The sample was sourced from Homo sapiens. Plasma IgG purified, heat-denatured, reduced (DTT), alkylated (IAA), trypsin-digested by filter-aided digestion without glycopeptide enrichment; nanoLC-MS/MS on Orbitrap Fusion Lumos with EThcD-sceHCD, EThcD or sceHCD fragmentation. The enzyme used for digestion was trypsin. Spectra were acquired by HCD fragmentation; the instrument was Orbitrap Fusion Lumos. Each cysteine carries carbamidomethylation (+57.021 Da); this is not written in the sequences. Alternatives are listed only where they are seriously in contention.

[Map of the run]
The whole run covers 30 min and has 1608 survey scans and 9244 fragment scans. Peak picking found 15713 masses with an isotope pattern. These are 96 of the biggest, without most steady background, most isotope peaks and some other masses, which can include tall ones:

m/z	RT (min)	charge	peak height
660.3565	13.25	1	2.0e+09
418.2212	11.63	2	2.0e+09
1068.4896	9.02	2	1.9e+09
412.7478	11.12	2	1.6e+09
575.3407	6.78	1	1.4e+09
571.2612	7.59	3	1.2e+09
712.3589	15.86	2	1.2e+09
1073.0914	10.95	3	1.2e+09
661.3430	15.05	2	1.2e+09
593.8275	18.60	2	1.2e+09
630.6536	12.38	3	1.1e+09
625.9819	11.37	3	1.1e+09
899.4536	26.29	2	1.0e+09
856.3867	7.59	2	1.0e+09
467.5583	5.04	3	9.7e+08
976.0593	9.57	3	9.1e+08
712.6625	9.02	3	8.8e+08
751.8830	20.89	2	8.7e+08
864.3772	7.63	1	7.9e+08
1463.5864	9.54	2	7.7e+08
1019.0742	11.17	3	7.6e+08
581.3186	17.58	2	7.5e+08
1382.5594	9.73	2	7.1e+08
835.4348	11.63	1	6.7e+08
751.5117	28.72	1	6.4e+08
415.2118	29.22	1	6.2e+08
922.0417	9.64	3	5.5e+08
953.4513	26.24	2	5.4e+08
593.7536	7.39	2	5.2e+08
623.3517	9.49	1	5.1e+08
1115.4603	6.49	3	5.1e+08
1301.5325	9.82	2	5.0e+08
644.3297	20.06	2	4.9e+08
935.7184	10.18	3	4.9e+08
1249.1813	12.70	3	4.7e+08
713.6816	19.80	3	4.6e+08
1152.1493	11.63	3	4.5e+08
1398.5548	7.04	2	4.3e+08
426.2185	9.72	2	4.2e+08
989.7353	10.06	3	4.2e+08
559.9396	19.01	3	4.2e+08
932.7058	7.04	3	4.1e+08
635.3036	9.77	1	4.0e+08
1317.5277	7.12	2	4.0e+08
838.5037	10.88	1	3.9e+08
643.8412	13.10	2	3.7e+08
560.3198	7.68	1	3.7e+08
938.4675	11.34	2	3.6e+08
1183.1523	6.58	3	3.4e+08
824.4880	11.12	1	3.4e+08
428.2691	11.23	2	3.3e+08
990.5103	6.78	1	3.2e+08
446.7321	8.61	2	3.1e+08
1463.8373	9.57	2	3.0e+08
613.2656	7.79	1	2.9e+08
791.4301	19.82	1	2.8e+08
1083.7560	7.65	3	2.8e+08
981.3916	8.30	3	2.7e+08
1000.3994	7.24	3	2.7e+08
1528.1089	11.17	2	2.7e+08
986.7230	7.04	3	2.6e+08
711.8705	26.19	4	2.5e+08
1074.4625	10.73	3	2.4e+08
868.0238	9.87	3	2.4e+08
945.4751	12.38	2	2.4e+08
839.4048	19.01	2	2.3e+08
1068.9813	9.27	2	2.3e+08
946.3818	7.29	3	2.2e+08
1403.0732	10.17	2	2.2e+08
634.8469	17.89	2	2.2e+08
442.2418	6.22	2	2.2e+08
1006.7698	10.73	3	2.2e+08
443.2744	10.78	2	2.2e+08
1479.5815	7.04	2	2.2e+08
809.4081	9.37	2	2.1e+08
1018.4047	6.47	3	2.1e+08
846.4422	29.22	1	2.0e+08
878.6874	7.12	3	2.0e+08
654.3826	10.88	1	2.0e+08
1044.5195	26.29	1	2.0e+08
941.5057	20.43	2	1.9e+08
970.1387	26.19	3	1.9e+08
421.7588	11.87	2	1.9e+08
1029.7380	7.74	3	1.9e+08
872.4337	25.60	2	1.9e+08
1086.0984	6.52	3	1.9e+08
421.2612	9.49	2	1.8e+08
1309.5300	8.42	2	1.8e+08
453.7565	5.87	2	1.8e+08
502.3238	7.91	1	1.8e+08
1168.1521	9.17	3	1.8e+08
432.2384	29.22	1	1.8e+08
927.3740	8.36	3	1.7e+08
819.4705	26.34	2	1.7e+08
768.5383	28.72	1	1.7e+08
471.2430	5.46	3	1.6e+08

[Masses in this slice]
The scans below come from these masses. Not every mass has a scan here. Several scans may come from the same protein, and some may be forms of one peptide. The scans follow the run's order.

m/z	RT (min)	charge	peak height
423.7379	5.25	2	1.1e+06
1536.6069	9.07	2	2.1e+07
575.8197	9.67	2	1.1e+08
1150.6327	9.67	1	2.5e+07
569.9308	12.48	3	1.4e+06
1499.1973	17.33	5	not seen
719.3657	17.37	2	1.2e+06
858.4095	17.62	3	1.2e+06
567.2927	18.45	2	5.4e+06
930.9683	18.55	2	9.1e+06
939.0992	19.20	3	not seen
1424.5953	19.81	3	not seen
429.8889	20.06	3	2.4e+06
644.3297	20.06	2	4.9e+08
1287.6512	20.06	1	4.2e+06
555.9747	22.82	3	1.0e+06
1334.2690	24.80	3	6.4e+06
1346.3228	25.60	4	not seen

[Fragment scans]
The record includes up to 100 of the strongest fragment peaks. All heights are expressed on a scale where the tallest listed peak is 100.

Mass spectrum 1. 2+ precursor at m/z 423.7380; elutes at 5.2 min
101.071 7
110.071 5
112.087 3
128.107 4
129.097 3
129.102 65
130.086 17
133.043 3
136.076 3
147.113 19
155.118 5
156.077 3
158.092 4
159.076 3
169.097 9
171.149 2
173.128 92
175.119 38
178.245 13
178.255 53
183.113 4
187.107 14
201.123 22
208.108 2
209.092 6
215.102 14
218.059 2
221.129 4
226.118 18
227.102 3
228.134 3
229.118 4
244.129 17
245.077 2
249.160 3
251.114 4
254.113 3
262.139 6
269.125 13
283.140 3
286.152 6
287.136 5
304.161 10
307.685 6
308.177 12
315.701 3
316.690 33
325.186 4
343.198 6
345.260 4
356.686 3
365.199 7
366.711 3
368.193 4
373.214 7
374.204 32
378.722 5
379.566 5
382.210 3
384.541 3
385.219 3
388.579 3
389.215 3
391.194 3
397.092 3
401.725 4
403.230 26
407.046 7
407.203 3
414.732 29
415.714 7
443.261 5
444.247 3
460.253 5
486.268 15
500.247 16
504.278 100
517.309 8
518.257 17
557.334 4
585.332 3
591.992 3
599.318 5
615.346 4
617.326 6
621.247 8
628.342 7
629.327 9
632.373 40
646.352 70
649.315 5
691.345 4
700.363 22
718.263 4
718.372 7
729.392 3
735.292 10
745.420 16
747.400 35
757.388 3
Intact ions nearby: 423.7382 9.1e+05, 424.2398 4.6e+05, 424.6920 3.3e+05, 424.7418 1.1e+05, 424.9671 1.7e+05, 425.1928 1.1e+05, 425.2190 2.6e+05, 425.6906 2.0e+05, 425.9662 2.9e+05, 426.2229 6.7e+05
Peaks accounted for:
y(1) 175.119
y(2) 304.161
y(3) 403.230
y(4) 504.278
y(5) 632.373
y(5)²⁺ 316.690
y(6) 747.400
y(6)²⁺ 374.204
b(2) 215.102
b(3) 343.198
b(4) 444.247
y(1)-NH3 158.092
y(2)-H2O 286.152
y(2)-NH3 287.136
y(3)-H2O 385.219
y(4)-H2O 486.268
y(4)-NH3²⁺ 244.129
y(5)-NH3 615.346
y(5)-H2O²⁺ 307.685
y(5)-NH3²⁺ 308.177
y(6)-H2O 729.392
y(6)-H2O²⁺ 365.199
b(3)-H2O 325.186
a(2) 187.107
precursor-H2O²⁺ 414.732
imm R-NH3 112.087
Likeliest peptide: VDKTVER
Probability correct: 90%
Protein: Immunoglobulin heavy constant gamma 2 (IGHG2, P01859)

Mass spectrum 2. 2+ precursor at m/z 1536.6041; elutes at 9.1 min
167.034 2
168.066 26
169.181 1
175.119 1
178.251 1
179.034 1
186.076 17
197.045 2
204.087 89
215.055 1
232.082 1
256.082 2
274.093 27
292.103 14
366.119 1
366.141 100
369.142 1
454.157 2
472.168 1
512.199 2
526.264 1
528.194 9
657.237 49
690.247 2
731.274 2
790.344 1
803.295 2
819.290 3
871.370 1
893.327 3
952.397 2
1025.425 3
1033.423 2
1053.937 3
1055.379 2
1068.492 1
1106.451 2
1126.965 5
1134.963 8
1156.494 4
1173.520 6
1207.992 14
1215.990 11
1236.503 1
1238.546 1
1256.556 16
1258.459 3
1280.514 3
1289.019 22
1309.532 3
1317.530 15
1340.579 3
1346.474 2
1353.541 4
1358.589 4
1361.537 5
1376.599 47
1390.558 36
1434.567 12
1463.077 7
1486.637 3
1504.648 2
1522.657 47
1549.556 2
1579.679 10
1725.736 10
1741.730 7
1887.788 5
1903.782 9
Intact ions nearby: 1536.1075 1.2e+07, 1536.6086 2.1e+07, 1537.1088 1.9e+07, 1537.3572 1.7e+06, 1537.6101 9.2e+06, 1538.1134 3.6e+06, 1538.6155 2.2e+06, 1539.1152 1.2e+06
Peaks accounted for:
y(1) 175.119
y(4) 526.264
b(3)-H2O 369.142
ox HexNAc-2H2O 168.066
ox HexNAc-H2O 186.076
ox HexNAc 204.087
ox NeuAc-H2O 274.093
ox NeuAc 292.103
ox HexHexNAc 366.141
ox HexHexNAcFuc 512.199
ox Hex2HexNAc 528.194
ox HexHexNAcNeuAc 657.237
Y2²⁺ 790.344
Y3²⁺ 871.370
Y4²⁺ 952.397
Y5²⁺ 1033.423
Y0 1173.520
Y1 1376.599
Y1+Fuc 1522.657
Y2 1579.679
Y2+Fuc 1725.736
Y3 1741.730
Y4 1903.782
Likeliest peptide: EEQFN(+1897.68)STYR via the M+1 peak
Probability correct: 90%
Protein: Immunoglobulin heavy constant gamma 4 (IGHG4, P01861)

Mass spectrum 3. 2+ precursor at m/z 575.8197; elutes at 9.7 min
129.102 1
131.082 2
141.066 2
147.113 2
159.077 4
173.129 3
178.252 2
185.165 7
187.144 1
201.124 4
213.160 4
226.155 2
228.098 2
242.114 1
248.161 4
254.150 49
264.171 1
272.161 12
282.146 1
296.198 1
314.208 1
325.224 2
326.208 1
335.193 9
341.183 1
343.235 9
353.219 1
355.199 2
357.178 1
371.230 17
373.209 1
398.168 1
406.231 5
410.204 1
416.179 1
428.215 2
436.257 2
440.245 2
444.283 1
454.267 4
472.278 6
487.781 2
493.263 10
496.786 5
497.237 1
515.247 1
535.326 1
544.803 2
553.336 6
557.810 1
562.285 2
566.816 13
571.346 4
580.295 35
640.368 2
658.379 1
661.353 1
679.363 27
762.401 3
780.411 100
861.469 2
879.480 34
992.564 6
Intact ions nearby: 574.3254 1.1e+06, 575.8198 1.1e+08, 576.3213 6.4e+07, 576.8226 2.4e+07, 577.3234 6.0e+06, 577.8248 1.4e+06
Peaks accounted for:
y(1) 147.113
y(2) 248.161
y(3) 335.193
y(4) 406.231
y(5) 493.263
y(6) 580.295
y(7) 679.363
y(8) 780.411
y(9) 879.480
y(9)²⁺ 440.245
y(10) 992.564
y(10)²⁺ 496.786
b(2) 159.077
b(3) 272.161
b(4) 371.230
b(5) 472.278
b(6) 571.346
b(7) 658.379
y(1)-H2O 129.102
y(6)-H2O 562.285
y(7)-H2O 661.353
y(8)-H2O 762.401
y(9)-H2O 861.469
y(10)-H2O²⁺ 487.781
b(2)-H2O 141.066
b(3)-H2O 254.150
b(4)-H2O 353.219
b(5)-H2O 454.267
b(6)-H2O 553.336
b(7)-H2O 640.368
a(2) 131.082
a(4) 343.235
a(5) 444.283
precursor-H2O²⁺ 566.816
int(VT-CO) 173.129
int(LV-CO) 185.165
int(VT) 201.124
int(LV) 213.160
int(TLV-H2O) 296.198
int(TLV) 314.208
Likeliest peptide: GTLVTVSSASTK
Probability correct: 99%
Protein: Immunoglobulin gamma-1 heavy chain (P0DOX5)

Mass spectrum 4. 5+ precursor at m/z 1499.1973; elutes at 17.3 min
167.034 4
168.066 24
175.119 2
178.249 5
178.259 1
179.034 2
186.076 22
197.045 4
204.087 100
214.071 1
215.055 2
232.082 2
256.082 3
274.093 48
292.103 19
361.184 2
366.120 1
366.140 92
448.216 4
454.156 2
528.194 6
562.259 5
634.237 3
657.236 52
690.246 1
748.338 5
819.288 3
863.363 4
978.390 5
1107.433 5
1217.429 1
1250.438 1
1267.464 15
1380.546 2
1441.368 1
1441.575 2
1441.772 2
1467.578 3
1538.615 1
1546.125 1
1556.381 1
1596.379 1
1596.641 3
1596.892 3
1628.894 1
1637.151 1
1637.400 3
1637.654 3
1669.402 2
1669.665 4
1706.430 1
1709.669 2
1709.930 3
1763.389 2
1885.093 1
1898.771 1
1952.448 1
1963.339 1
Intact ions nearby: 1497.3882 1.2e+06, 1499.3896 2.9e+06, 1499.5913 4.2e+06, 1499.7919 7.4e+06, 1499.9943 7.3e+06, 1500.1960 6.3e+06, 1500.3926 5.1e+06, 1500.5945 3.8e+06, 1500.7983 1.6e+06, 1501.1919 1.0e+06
Peaks accounted for: no ion series assigned
Likeliest peptide: no reliable match

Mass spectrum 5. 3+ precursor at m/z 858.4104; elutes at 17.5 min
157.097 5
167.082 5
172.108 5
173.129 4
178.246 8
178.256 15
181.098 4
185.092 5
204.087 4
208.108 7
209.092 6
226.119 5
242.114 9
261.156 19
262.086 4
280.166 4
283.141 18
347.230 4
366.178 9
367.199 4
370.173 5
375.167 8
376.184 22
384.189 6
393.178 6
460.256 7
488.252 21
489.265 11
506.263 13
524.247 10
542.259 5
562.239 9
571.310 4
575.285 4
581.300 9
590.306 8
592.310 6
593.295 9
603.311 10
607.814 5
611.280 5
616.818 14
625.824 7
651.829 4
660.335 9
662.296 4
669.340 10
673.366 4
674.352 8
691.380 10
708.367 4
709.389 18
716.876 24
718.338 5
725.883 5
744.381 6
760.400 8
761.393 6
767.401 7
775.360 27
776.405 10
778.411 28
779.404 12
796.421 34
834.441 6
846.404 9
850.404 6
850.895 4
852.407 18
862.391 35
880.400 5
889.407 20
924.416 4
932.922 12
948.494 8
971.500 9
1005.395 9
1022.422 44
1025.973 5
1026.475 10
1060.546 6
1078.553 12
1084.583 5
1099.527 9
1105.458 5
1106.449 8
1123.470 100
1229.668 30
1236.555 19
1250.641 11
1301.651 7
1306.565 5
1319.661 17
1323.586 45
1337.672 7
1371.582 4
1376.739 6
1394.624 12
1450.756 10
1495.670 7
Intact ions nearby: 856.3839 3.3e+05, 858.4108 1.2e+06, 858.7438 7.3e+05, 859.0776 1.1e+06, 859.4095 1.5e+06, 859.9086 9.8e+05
Peaks accounted for: no ion series assigned
Likeliest peptide: no reliable match

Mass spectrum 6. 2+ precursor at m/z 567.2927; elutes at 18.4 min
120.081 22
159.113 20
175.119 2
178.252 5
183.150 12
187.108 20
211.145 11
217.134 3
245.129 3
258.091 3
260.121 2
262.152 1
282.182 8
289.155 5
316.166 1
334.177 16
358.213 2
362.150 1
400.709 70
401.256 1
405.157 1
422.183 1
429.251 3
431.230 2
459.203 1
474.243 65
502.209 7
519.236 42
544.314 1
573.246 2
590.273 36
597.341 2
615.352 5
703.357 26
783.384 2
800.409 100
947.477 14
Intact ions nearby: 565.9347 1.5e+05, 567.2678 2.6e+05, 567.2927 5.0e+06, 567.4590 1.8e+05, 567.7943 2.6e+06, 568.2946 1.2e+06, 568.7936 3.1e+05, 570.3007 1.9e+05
Peaks accounted for:
y(1) 175.119
y(2) 262.152
y(3) 422.183
y(4) 519.236
y(5) 590.273
y(6) 703.357
y(7) 800.409
y(7)²⁺ 400.709
y(8) 947.477
y(8)²⁺ 474.243
b(2) 187.108
b(3) 334.177
b(4) 431.230
b(5) 544.314
b(6) 615.352
y(3)-NH3 405.157
y(4)-NH3 502.209
y(5)-NH3 573.246
y(7)-NH3 783.384
b(3)-H2O 316.166
b(6)-H2O 597.341
a(2) 159.113
int(PL-CO) 183.150
int(PL) 211.145
int(FP-CO) 217.134
int(FP) 245.129
int(PC) 258.091
int(PLA) 282.182
int(FPL) 358.213
int(FPLA) 429.251
imm F 120.081
Likeliest peptide: SVFPLAPCSR
Probability correct: 99%
Protein: Immunoglobulin heavy constant gamma 2 (IGHG2, P01859) (or a close relative)

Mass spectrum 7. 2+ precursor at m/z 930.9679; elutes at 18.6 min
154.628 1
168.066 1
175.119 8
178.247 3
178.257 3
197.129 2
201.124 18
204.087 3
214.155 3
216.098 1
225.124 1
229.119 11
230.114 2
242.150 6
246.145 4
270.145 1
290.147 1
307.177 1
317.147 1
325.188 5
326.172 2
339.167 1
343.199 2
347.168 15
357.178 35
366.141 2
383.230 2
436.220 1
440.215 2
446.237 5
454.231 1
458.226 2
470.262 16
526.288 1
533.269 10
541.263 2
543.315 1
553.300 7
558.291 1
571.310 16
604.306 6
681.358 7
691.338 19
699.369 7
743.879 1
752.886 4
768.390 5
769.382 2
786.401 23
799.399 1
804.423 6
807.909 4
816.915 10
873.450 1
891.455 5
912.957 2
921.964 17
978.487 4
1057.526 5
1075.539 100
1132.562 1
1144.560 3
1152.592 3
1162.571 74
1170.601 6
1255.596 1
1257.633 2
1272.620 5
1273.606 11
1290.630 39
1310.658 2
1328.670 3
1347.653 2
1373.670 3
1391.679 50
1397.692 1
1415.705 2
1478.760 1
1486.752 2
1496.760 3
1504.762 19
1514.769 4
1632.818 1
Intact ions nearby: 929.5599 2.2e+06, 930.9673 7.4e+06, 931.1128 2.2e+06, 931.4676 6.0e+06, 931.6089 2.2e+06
Peaks accounted for:
y(1) 175.119
y(2) 290.147
y(3) 347.168
y(4) 446.237
y(5) 533.269
y(6) 604.306
y(7) 691.338
y(8) 804.423
y(9) 891.455
y(10) 978.487
y(11) 1075.539
y(12) 1162.571
y(13) 1290.630
y(14) 1391.679
y(15) 1504.762
y(15)²⁺ 752.886
y(16) 1632.818
y(16)²⁺ 816.915
y(17)²⁺ 873.450
b(2) 229.119
b(3) 357.178
b(4) 470.262
b(5) 571.310
b(6) 699.369
b(7) 786.401
b(10) 1057.526
b(11) 1170.601
b(12) 1257.633
b(13) 1328.670
b(14) 1415.705
b(15) 1514.769
y(12)-H2O 1144.560
y(13)-H2O 1272.620
y(13)-NH3 1273.606
y(14)-H2O 1373.670
y(15)-H2O 1486.752
y(15)-H2O²⁺ 743.879
y(16)-H2O²⁺ 807.909
b(3)-H2O 339.167
b(5)-H2O 553.300
b(6)-H2O 681.358
b(7)-H2O 768.390
b(11)-H2O 1152.592
b(13)-H2O 1310.658
b(14)-H2O 1397.692
b(15)-H2O 1496.760
a(2) 201.124
a(5) 543.315
precursor-H2O²⁺ 921.964
int(IQ-CO) 214.155
int(QS) 216.098
int(TQ) 230.114
int(IQ) 242.150
int(TQS) 317.147
int(QLT-H2O) 325.188
int(QLT) 343.199
Likeliest peptide: DIQLTQSPSSLSASVGDR
Probability correct: 99%
Protein: Probable non-functional immunoglobulinn kappa variable 1-37 (IGKV1-37, A0A075B6S9)

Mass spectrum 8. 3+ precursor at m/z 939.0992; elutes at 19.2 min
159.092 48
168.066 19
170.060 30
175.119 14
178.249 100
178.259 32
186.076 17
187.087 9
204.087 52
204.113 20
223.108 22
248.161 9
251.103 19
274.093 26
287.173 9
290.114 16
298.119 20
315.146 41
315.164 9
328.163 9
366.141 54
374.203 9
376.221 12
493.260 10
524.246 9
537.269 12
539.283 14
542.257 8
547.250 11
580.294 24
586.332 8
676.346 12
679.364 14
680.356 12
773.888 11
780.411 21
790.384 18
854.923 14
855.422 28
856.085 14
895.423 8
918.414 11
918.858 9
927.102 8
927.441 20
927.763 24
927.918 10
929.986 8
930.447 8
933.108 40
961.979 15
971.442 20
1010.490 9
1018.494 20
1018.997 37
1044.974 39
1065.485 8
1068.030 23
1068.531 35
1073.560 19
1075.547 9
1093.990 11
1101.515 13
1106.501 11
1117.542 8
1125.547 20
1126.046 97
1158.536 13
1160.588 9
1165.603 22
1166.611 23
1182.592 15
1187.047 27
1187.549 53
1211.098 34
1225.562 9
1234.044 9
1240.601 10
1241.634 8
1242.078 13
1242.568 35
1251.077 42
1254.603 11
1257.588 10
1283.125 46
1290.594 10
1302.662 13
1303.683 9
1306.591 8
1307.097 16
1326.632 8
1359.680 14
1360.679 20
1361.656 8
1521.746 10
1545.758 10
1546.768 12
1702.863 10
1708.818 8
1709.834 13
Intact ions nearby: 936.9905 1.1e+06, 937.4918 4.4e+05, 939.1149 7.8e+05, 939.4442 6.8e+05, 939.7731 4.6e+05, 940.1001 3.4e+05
Peaks accounted for: no ion series assigned
Likeliest peptide: none found

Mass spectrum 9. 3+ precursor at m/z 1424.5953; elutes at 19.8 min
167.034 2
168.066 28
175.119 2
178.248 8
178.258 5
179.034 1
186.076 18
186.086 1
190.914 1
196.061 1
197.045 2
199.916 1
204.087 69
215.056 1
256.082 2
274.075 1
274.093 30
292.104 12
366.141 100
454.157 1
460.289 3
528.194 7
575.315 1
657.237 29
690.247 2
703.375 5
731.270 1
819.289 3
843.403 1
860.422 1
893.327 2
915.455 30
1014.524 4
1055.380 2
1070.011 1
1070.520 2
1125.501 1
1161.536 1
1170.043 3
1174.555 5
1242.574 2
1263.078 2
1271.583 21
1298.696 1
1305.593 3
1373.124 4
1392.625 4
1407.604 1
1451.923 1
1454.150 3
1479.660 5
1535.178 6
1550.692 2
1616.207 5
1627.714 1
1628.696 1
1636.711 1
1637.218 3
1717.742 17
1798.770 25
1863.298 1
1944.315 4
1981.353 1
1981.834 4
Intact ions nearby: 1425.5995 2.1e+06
Peaks accounted for:
y(1) 175.119
y(4) 460.289
y(5) 575.315
y(6) 703.375
y(8) 915.455
y(9) 1014.524
y(10) 1174.555
y(11) 1305.593
y(12) 1392.625
y(13) 1479.660
y(14) 1550.692
b(8) 860.422
b(15) 1636.711
b(8)-NH3 843.403
b(13)-NH3 1407.604
ox HexNAc-2H2O 168.066
ox HexNAc-H2O 186.076
ox HexNAc 204.087
ox HexHexNAc 366.141
ox Hex2HexNAc 528.194
Y0²⁺ 1170.043
Y1²⁺ 1271.583
Y2²⁺ 1373.124
Y3²⁺ 1454.150
Y4²⁺ 1535.178
Y5²⁺ 1616.207
int(NA) 186.086
Likeliest peptide: GLTFQQNASSMCVPDQDTAIR with an N-glycan of about 1931 Da, composition not settled, taking the precursor as the M+2 isotope peak
Probability correct: 90%
Protein: Immunoglobulin heavy constant mu (IGHM, P01871) (or a close relative)

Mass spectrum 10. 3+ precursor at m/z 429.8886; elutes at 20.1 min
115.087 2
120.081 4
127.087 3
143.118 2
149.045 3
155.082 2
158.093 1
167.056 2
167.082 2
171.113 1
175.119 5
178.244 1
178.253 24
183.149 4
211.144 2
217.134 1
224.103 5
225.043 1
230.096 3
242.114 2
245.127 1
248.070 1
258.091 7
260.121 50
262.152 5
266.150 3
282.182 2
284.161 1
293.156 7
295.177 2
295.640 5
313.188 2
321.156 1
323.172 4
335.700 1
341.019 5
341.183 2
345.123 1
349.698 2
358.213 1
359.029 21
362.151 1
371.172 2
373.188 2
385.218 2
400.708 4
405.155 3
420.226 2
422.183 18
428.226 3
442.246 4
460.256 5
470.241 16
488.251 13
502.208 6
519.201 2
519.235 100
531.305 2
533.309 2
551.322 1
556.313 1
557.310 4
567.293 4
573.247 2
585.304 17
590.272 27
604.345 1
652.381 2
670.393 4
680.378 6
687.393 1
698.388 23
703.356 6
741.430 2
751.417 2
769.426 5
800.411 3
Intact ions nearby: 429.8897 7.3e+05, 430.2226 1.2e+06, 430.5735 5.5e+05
Relative to scan 6, this peptide measures about 154.07 Da heavier. Shared peaks include scan 6's y(1), y(2), y(3), y(4), y(5), y(6), y(7) and y(7)²⁺. Shifted by that mass: that scan's b(2) to 341.183 (b(4) here), b(3) to 488.251 (b(5) here), b(4) to 585.304 (b(6) here), b(5) to 698.388 (b(7) here), b(6) to 769.426 (b(8) here).
Peaks accounted for:
y(1) 175.119
y(2) 262.152
y(3) 422.183
y(4) 519.235
y(4)²⁺ 260.121
y(5) 590.272
y(5)²⁺ 295.640
y(6) 703.356
y(7) 800.411
y(7)²⁺ 400.708
y(10)²⁺ 567.293
b(2) 155.082
b(3) 242.114
b(4) 341.183
b(5) 488.251
b(6) 585.304
b(7) 698.388
b(8) 769.426
y(1)-NH3 158.093
y(2)-NH3 245.127
y(3)-NH3 405.155
y(4)-NH3 502.208
y(5)-NH3 573.247
b(3)-H2O 224.103
b(4)-H2O 323.172
b(5)-H2O 470.241
b(7)-H2O 680.378
b(8)-H2O 751.417
a(2) 127.087
a(4) 313.188
a(5) 460.256
a(6) 557.310
a(7) 670.393
a(8) 741.430
int(PL-CO) 183.149
int(PL) 211.144
int(PC-CO) 230.096
int(CS) 248.070
int(PC) 258.091
int(PSV-H2O) 266.150
int(PLA) 282.182
int(PSV) 284.161
int(PCS) 345.123
int(FPL) 358.213
imm F 120.081
Likeliest peptide: GPSVFPLAPCSR
Probability correct: 98%
Protein: Immunoglobulin heavy constant gamma 2 (IGHG2, P01859) (or a close relative)

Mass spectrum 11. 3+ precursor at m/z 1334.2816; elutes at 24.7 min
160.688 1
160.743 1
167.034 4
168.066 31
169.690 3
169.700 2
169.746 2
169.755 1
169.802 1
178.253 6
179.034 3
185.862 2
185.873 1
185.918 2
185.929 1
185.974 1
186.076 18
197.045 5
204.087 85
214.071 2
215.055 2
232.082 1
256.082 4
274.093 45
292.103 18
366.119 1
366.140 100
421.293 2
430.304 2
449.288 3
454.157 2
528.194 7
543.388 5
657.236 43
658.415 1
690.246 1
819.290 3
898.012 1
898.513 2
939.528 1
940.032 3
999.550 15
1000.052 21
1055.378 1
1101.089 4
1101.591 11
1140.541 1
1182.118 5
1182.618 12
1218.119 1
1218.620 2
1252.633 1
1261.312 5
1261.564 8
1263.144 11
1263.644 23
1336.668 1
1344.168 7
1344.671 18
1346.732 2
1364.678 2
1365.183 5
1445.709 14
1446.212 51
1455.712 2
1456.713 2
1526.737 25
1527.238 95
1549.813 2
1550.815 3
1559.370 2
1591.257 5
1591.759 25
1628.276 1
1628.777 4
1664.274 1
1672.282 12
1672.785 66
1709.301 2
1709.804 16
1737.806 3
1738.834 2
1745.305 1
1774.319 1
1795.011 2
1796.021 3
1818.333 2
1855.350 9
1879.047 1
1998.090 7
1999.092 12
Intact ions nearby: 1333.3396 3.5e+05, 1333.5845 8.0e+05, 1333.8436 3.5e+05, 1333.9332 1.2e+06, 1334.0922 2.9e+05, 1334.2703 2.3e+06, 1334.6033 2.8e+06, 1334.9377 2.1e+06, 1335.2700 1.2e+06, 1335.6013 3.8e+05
Peaks accounted for:
y(4) 430.304
y(5) 543.388
y(6) 658.415
y(12) 1346.732
b(4) 449.288
b(11) 1252.633
a(4) 421.293
ox HexNAc-2H2O 168.066
ox HexNAc-H2O 186.076
ox HexNAc 204.087
ox NeuAc-H2O 274.093
ox NeuAc 292.103
ox HexHexNAc 366.140
ox Hex2HexNAc 528.194
ox HexHexNAcNeuAc 657.236
Y0²⁺ 898.012
Y1²⁺ 999.550
Y2²⁺ 1101.089
Y3²⁺ 1182.118
Y4²⁺ 1263.144
Y5²⁺ 1344.168
Y0 1795.011
Y1 1998.090
Y0²⁺ 13C 898.513
Y1²⁺ 13C 1000.052
Y2²⁺ 13C 1101.591
Y3²⁺ 13C 1182.618
Y4²⁺ 13C 1263.644
Y5²⁺ 13C 1344.671
Y0 13C 1796.021
Y1 13C 1999.092
Likeliest peptide: VVLHPNYSQVDIGLIK carrying about 2206 Da of N-glycan of unsettled composition
Probability correct: 90%
Protein: Haptoglobin (HP, P00738)

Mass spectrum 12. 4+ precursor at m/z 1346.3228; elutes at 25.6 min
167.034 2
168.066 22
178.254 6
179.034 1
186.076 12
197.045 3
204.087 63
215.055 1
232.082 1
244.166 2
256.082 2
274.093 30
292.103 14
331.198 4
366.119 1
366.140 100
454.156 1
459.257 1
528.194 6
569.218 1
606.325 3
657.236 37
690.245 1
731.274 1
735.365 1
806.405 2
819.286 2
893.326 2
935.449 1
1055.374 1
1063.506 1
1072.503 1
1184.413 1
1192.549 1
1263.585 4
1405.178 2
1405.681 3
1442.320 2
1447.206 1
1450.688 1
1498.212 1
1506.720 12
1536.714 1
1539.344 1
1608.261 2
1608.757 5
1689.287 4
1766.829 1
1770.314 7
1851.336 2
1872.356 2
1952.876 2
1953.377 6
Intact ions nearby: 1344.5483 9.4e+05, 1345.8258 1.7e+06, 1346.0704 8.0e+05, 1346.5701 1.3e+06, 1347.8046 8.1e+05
Peaks accounted for:
y(2) 244.166
y(3) 331.198
y(4) 459.257
y(5) 606.325
y(6) 735.365
y(7) 806.405
y(8) 935.449
y(9) 1063.506
y(10) 1192.549
y(11) 1263.585
y(14) 1536.714
ox HexNAc-2H2O 168.066
ox HexNAc-H2O 186.076
ox HexNAc 204.087
ox NeuAc-H2O 274.093
ox NeuAc 292.103
ox HexHexNAc 366.140
ox Hex2HexNAc 528.194
ox HexHexNAcNeuAc 657.236
Y2³⁺ 1072.503
Y0²⁺ 1405.178
Y1²⁺ 1506.720
Y2²⁺ 1608.261
Y3²⁺ 1689.287
Y4²⁺ 1770.314
Y5²⁺ 1851.336
Y0²⁺ 13C 1405.681
Y2²⁺ 13C 1608.757
Likeliest peptide: LPTQNITFQTESSVAEQEAEFQSPK plus an N-glycan near 2571 Da; its composition is open, taking the precursor as the M+2 isotope peak
Probability correct: 90%
Protein: Inter-alpha-trypsin inhibitor heavy chain H4 (ITIH4, Q14624)

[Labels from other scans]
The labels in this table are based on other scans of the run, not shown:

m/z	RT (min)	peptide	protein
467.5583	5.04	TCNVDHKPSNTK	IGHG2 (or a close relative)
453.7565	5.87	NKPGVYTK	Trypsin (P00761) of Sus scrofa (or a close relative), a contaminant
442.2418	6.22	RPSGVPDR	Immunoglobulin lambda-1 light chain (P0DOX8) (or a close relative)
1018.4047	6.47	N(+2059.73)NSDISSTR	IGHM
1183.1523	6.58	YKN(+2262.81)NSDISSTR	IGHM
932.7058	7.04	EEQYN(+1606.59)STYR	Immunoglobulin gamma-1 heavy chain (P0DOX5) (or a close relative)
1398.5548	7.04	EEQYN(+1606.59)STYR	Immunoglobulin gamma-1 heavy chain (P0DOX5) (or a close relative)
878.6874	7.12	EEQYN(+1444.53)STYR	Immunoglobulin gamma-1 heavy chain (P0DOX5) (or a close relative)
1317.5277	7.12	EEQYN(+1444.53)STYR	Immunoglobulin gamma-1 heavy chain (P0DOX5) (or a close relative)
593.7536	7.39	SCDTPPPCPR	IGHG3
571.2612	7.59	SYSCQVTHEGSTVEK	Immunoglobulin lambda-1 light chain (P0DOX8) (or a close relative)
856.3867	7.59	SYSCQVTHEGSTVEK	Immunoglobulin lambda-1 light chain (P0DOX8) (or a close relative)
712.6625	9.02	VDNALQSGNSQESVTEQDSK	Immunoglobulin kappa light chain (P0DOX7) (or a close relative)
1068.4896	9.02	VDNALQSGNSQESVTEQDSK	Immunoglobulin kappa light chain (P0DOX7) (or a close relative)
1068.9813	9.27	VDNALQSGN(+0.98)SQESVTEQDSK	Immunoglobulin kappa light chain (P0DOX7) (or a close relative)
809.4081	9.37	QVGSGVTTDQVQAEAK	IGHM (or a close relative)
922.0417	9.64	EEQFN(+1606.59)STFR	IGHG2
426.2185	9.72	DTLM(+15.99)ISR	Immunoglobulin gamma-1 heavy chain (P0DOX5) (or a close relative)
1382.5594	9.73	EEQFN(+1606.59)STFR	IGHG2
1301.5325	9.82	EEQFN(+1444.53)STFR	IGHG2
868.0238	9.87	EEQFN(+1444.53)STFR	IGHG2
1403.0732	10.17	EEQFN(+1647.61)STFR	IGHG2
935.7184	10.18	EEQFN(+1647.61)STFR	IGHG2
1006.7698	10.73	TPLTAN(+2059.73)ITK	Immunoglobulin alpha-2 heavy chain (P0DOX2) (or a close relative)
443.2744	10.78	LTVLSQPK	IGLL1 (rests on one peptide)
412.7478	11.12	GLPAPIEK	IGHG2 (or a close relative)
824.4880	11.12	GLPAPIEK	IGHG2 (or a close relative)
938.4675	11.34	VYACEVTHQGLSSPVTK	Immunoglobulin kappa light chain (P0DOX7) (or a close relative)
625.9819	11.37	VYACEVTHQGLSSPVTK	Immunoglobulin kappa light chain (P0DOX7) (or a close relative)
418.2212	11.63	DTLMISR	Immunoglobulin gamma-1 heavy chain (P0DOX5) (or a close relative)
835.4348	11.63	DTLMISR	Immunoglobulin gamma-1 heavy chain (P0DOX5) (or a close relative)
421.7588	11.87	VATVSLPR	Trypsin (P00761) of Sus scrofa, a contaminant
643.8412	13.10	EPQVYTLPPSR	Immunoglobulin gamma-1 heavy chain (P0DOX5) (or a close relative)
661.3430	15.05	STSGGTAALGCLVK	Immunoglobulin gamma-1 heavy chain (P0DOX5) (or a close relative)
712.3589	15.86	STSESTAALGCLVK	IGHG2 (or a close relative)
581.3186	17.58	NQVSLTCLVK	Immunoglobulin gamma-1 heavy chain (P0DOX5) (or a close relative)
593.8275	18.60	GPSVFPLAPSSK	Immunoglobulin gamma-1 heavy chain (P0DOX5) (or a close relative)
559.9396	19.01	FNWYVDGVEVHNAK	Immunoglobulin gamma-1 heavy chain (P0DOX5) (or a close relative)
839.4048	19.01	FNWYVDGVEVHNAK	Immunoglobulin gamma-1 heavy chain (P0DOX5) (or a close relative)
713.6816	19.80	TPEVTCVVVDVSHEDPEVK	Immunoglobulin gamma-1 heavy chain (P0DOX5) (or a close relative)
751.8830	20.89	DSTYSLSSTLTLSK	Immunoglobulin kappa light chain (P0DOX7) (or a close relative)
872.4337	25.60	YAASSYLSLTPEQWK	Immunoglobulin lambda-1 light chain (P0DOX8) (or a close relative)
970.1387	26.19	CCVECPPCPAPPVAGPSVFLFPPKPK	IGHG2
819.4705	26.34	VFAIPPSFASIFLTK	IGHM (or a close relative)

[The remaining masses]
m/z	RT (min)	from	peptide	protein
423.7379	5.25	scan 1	VDKTVER	IGHG2
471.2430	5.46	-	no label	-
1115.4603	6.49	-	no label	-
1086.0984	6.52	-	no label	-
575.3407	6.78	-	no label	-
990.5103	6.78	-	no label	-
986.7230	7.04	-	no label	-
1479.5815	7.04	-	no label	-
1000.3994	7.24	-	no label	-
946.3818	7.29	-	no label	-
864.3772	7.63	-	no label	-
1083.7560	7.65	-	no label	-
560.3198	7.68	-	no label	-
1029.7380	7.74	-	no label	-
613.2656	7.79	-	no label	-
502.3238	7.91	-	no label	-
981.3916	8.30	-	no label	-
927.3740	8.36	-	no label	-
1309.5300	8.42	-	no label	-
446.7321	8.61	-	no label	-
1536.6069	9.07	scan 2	EEQFN(+1897.68)STYR via the M+1 peak	IGHG4
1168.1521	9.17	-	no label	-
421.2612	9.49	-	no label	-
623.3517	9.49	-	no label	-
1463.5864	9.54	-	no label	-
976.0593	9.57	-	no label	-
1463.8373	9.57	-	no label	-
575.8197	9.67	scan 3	GTLVTVSSASTK	Immunoglobulin gamma-1 heavy chain (P0DOX5)
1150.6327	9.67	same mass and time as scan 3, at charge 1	GTLVTVSSASTK	Immunoglobulin gamma-1 heavy chain (P0DOX5)
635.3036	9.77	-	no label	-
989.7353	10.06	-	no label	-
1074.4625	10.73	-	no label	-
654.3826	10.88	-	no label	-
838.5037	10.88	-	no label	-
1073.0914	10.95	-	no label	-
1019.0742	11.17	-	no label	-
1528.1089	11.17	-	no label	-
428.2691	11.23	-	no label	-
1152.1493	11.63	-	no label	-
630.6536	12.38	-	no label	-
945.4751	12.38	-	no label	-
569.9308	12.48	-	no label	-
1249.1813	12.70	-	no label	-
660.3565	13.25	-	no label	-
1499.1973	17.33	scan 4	no label	-
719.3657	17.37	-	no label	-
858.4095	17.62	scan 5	no label	-
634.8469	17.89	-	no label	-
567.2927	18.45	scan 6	SVFPLAPCSR	IGHG2 (or a close relative)
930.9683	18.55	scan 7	DIQLTQSPSSLSASVGDR	IGKV1-37
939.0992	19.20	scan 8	no label	-
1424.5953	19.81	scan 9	GLTFQQNASSMCVPDQDTAIR plus an N-glycan near 1931 Da; its composition is open, taking the precursor as the M+2 isotope peak	IGHM (or a close relative)
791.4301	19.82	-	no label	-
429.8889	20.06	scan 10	GPSVFPLAPCSR	IGHG2 (or a close relative)
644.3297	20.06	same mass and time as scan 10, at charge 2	GPSVFPLAPCSR	IGHG2 (or a close relative)
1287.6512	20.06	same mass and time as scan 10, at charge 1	GPSVFPLAPCSR	IGHG2 (or a close relative)
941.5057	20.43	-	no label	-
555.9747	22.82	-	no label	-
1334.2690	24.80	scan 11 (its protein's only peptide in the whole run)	VVLHPNYSQVDIGLIK carrying about 2206 Da of N-glycan of unsettled composition	HP (rests on one peptide)
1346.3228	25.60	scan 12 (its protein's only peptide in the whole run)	LPTQNITFQTESSVAEQEAEFQSPK with an N-glycan of about 2571 Da, composition not settled, taking the precursor as the M+2 isotope peak	ITIH4 (rests on one peptide)
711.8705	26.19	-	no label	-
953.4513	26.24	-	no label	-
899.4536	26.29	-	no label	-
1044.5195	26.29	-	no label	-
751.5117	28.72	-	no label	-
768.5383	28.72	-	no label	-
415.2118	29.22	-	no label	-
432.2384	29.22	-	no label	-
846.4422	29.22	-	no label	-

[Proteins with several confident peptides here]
- Scans 1, 6 and 10: 3 peptides of Immunoglobulin heavy constant gamma 2 (IGHG2, P01859). These scans cover residues 5-16 and 94-100 of its 395 residues. 2 of the peptides could also come from a close relative.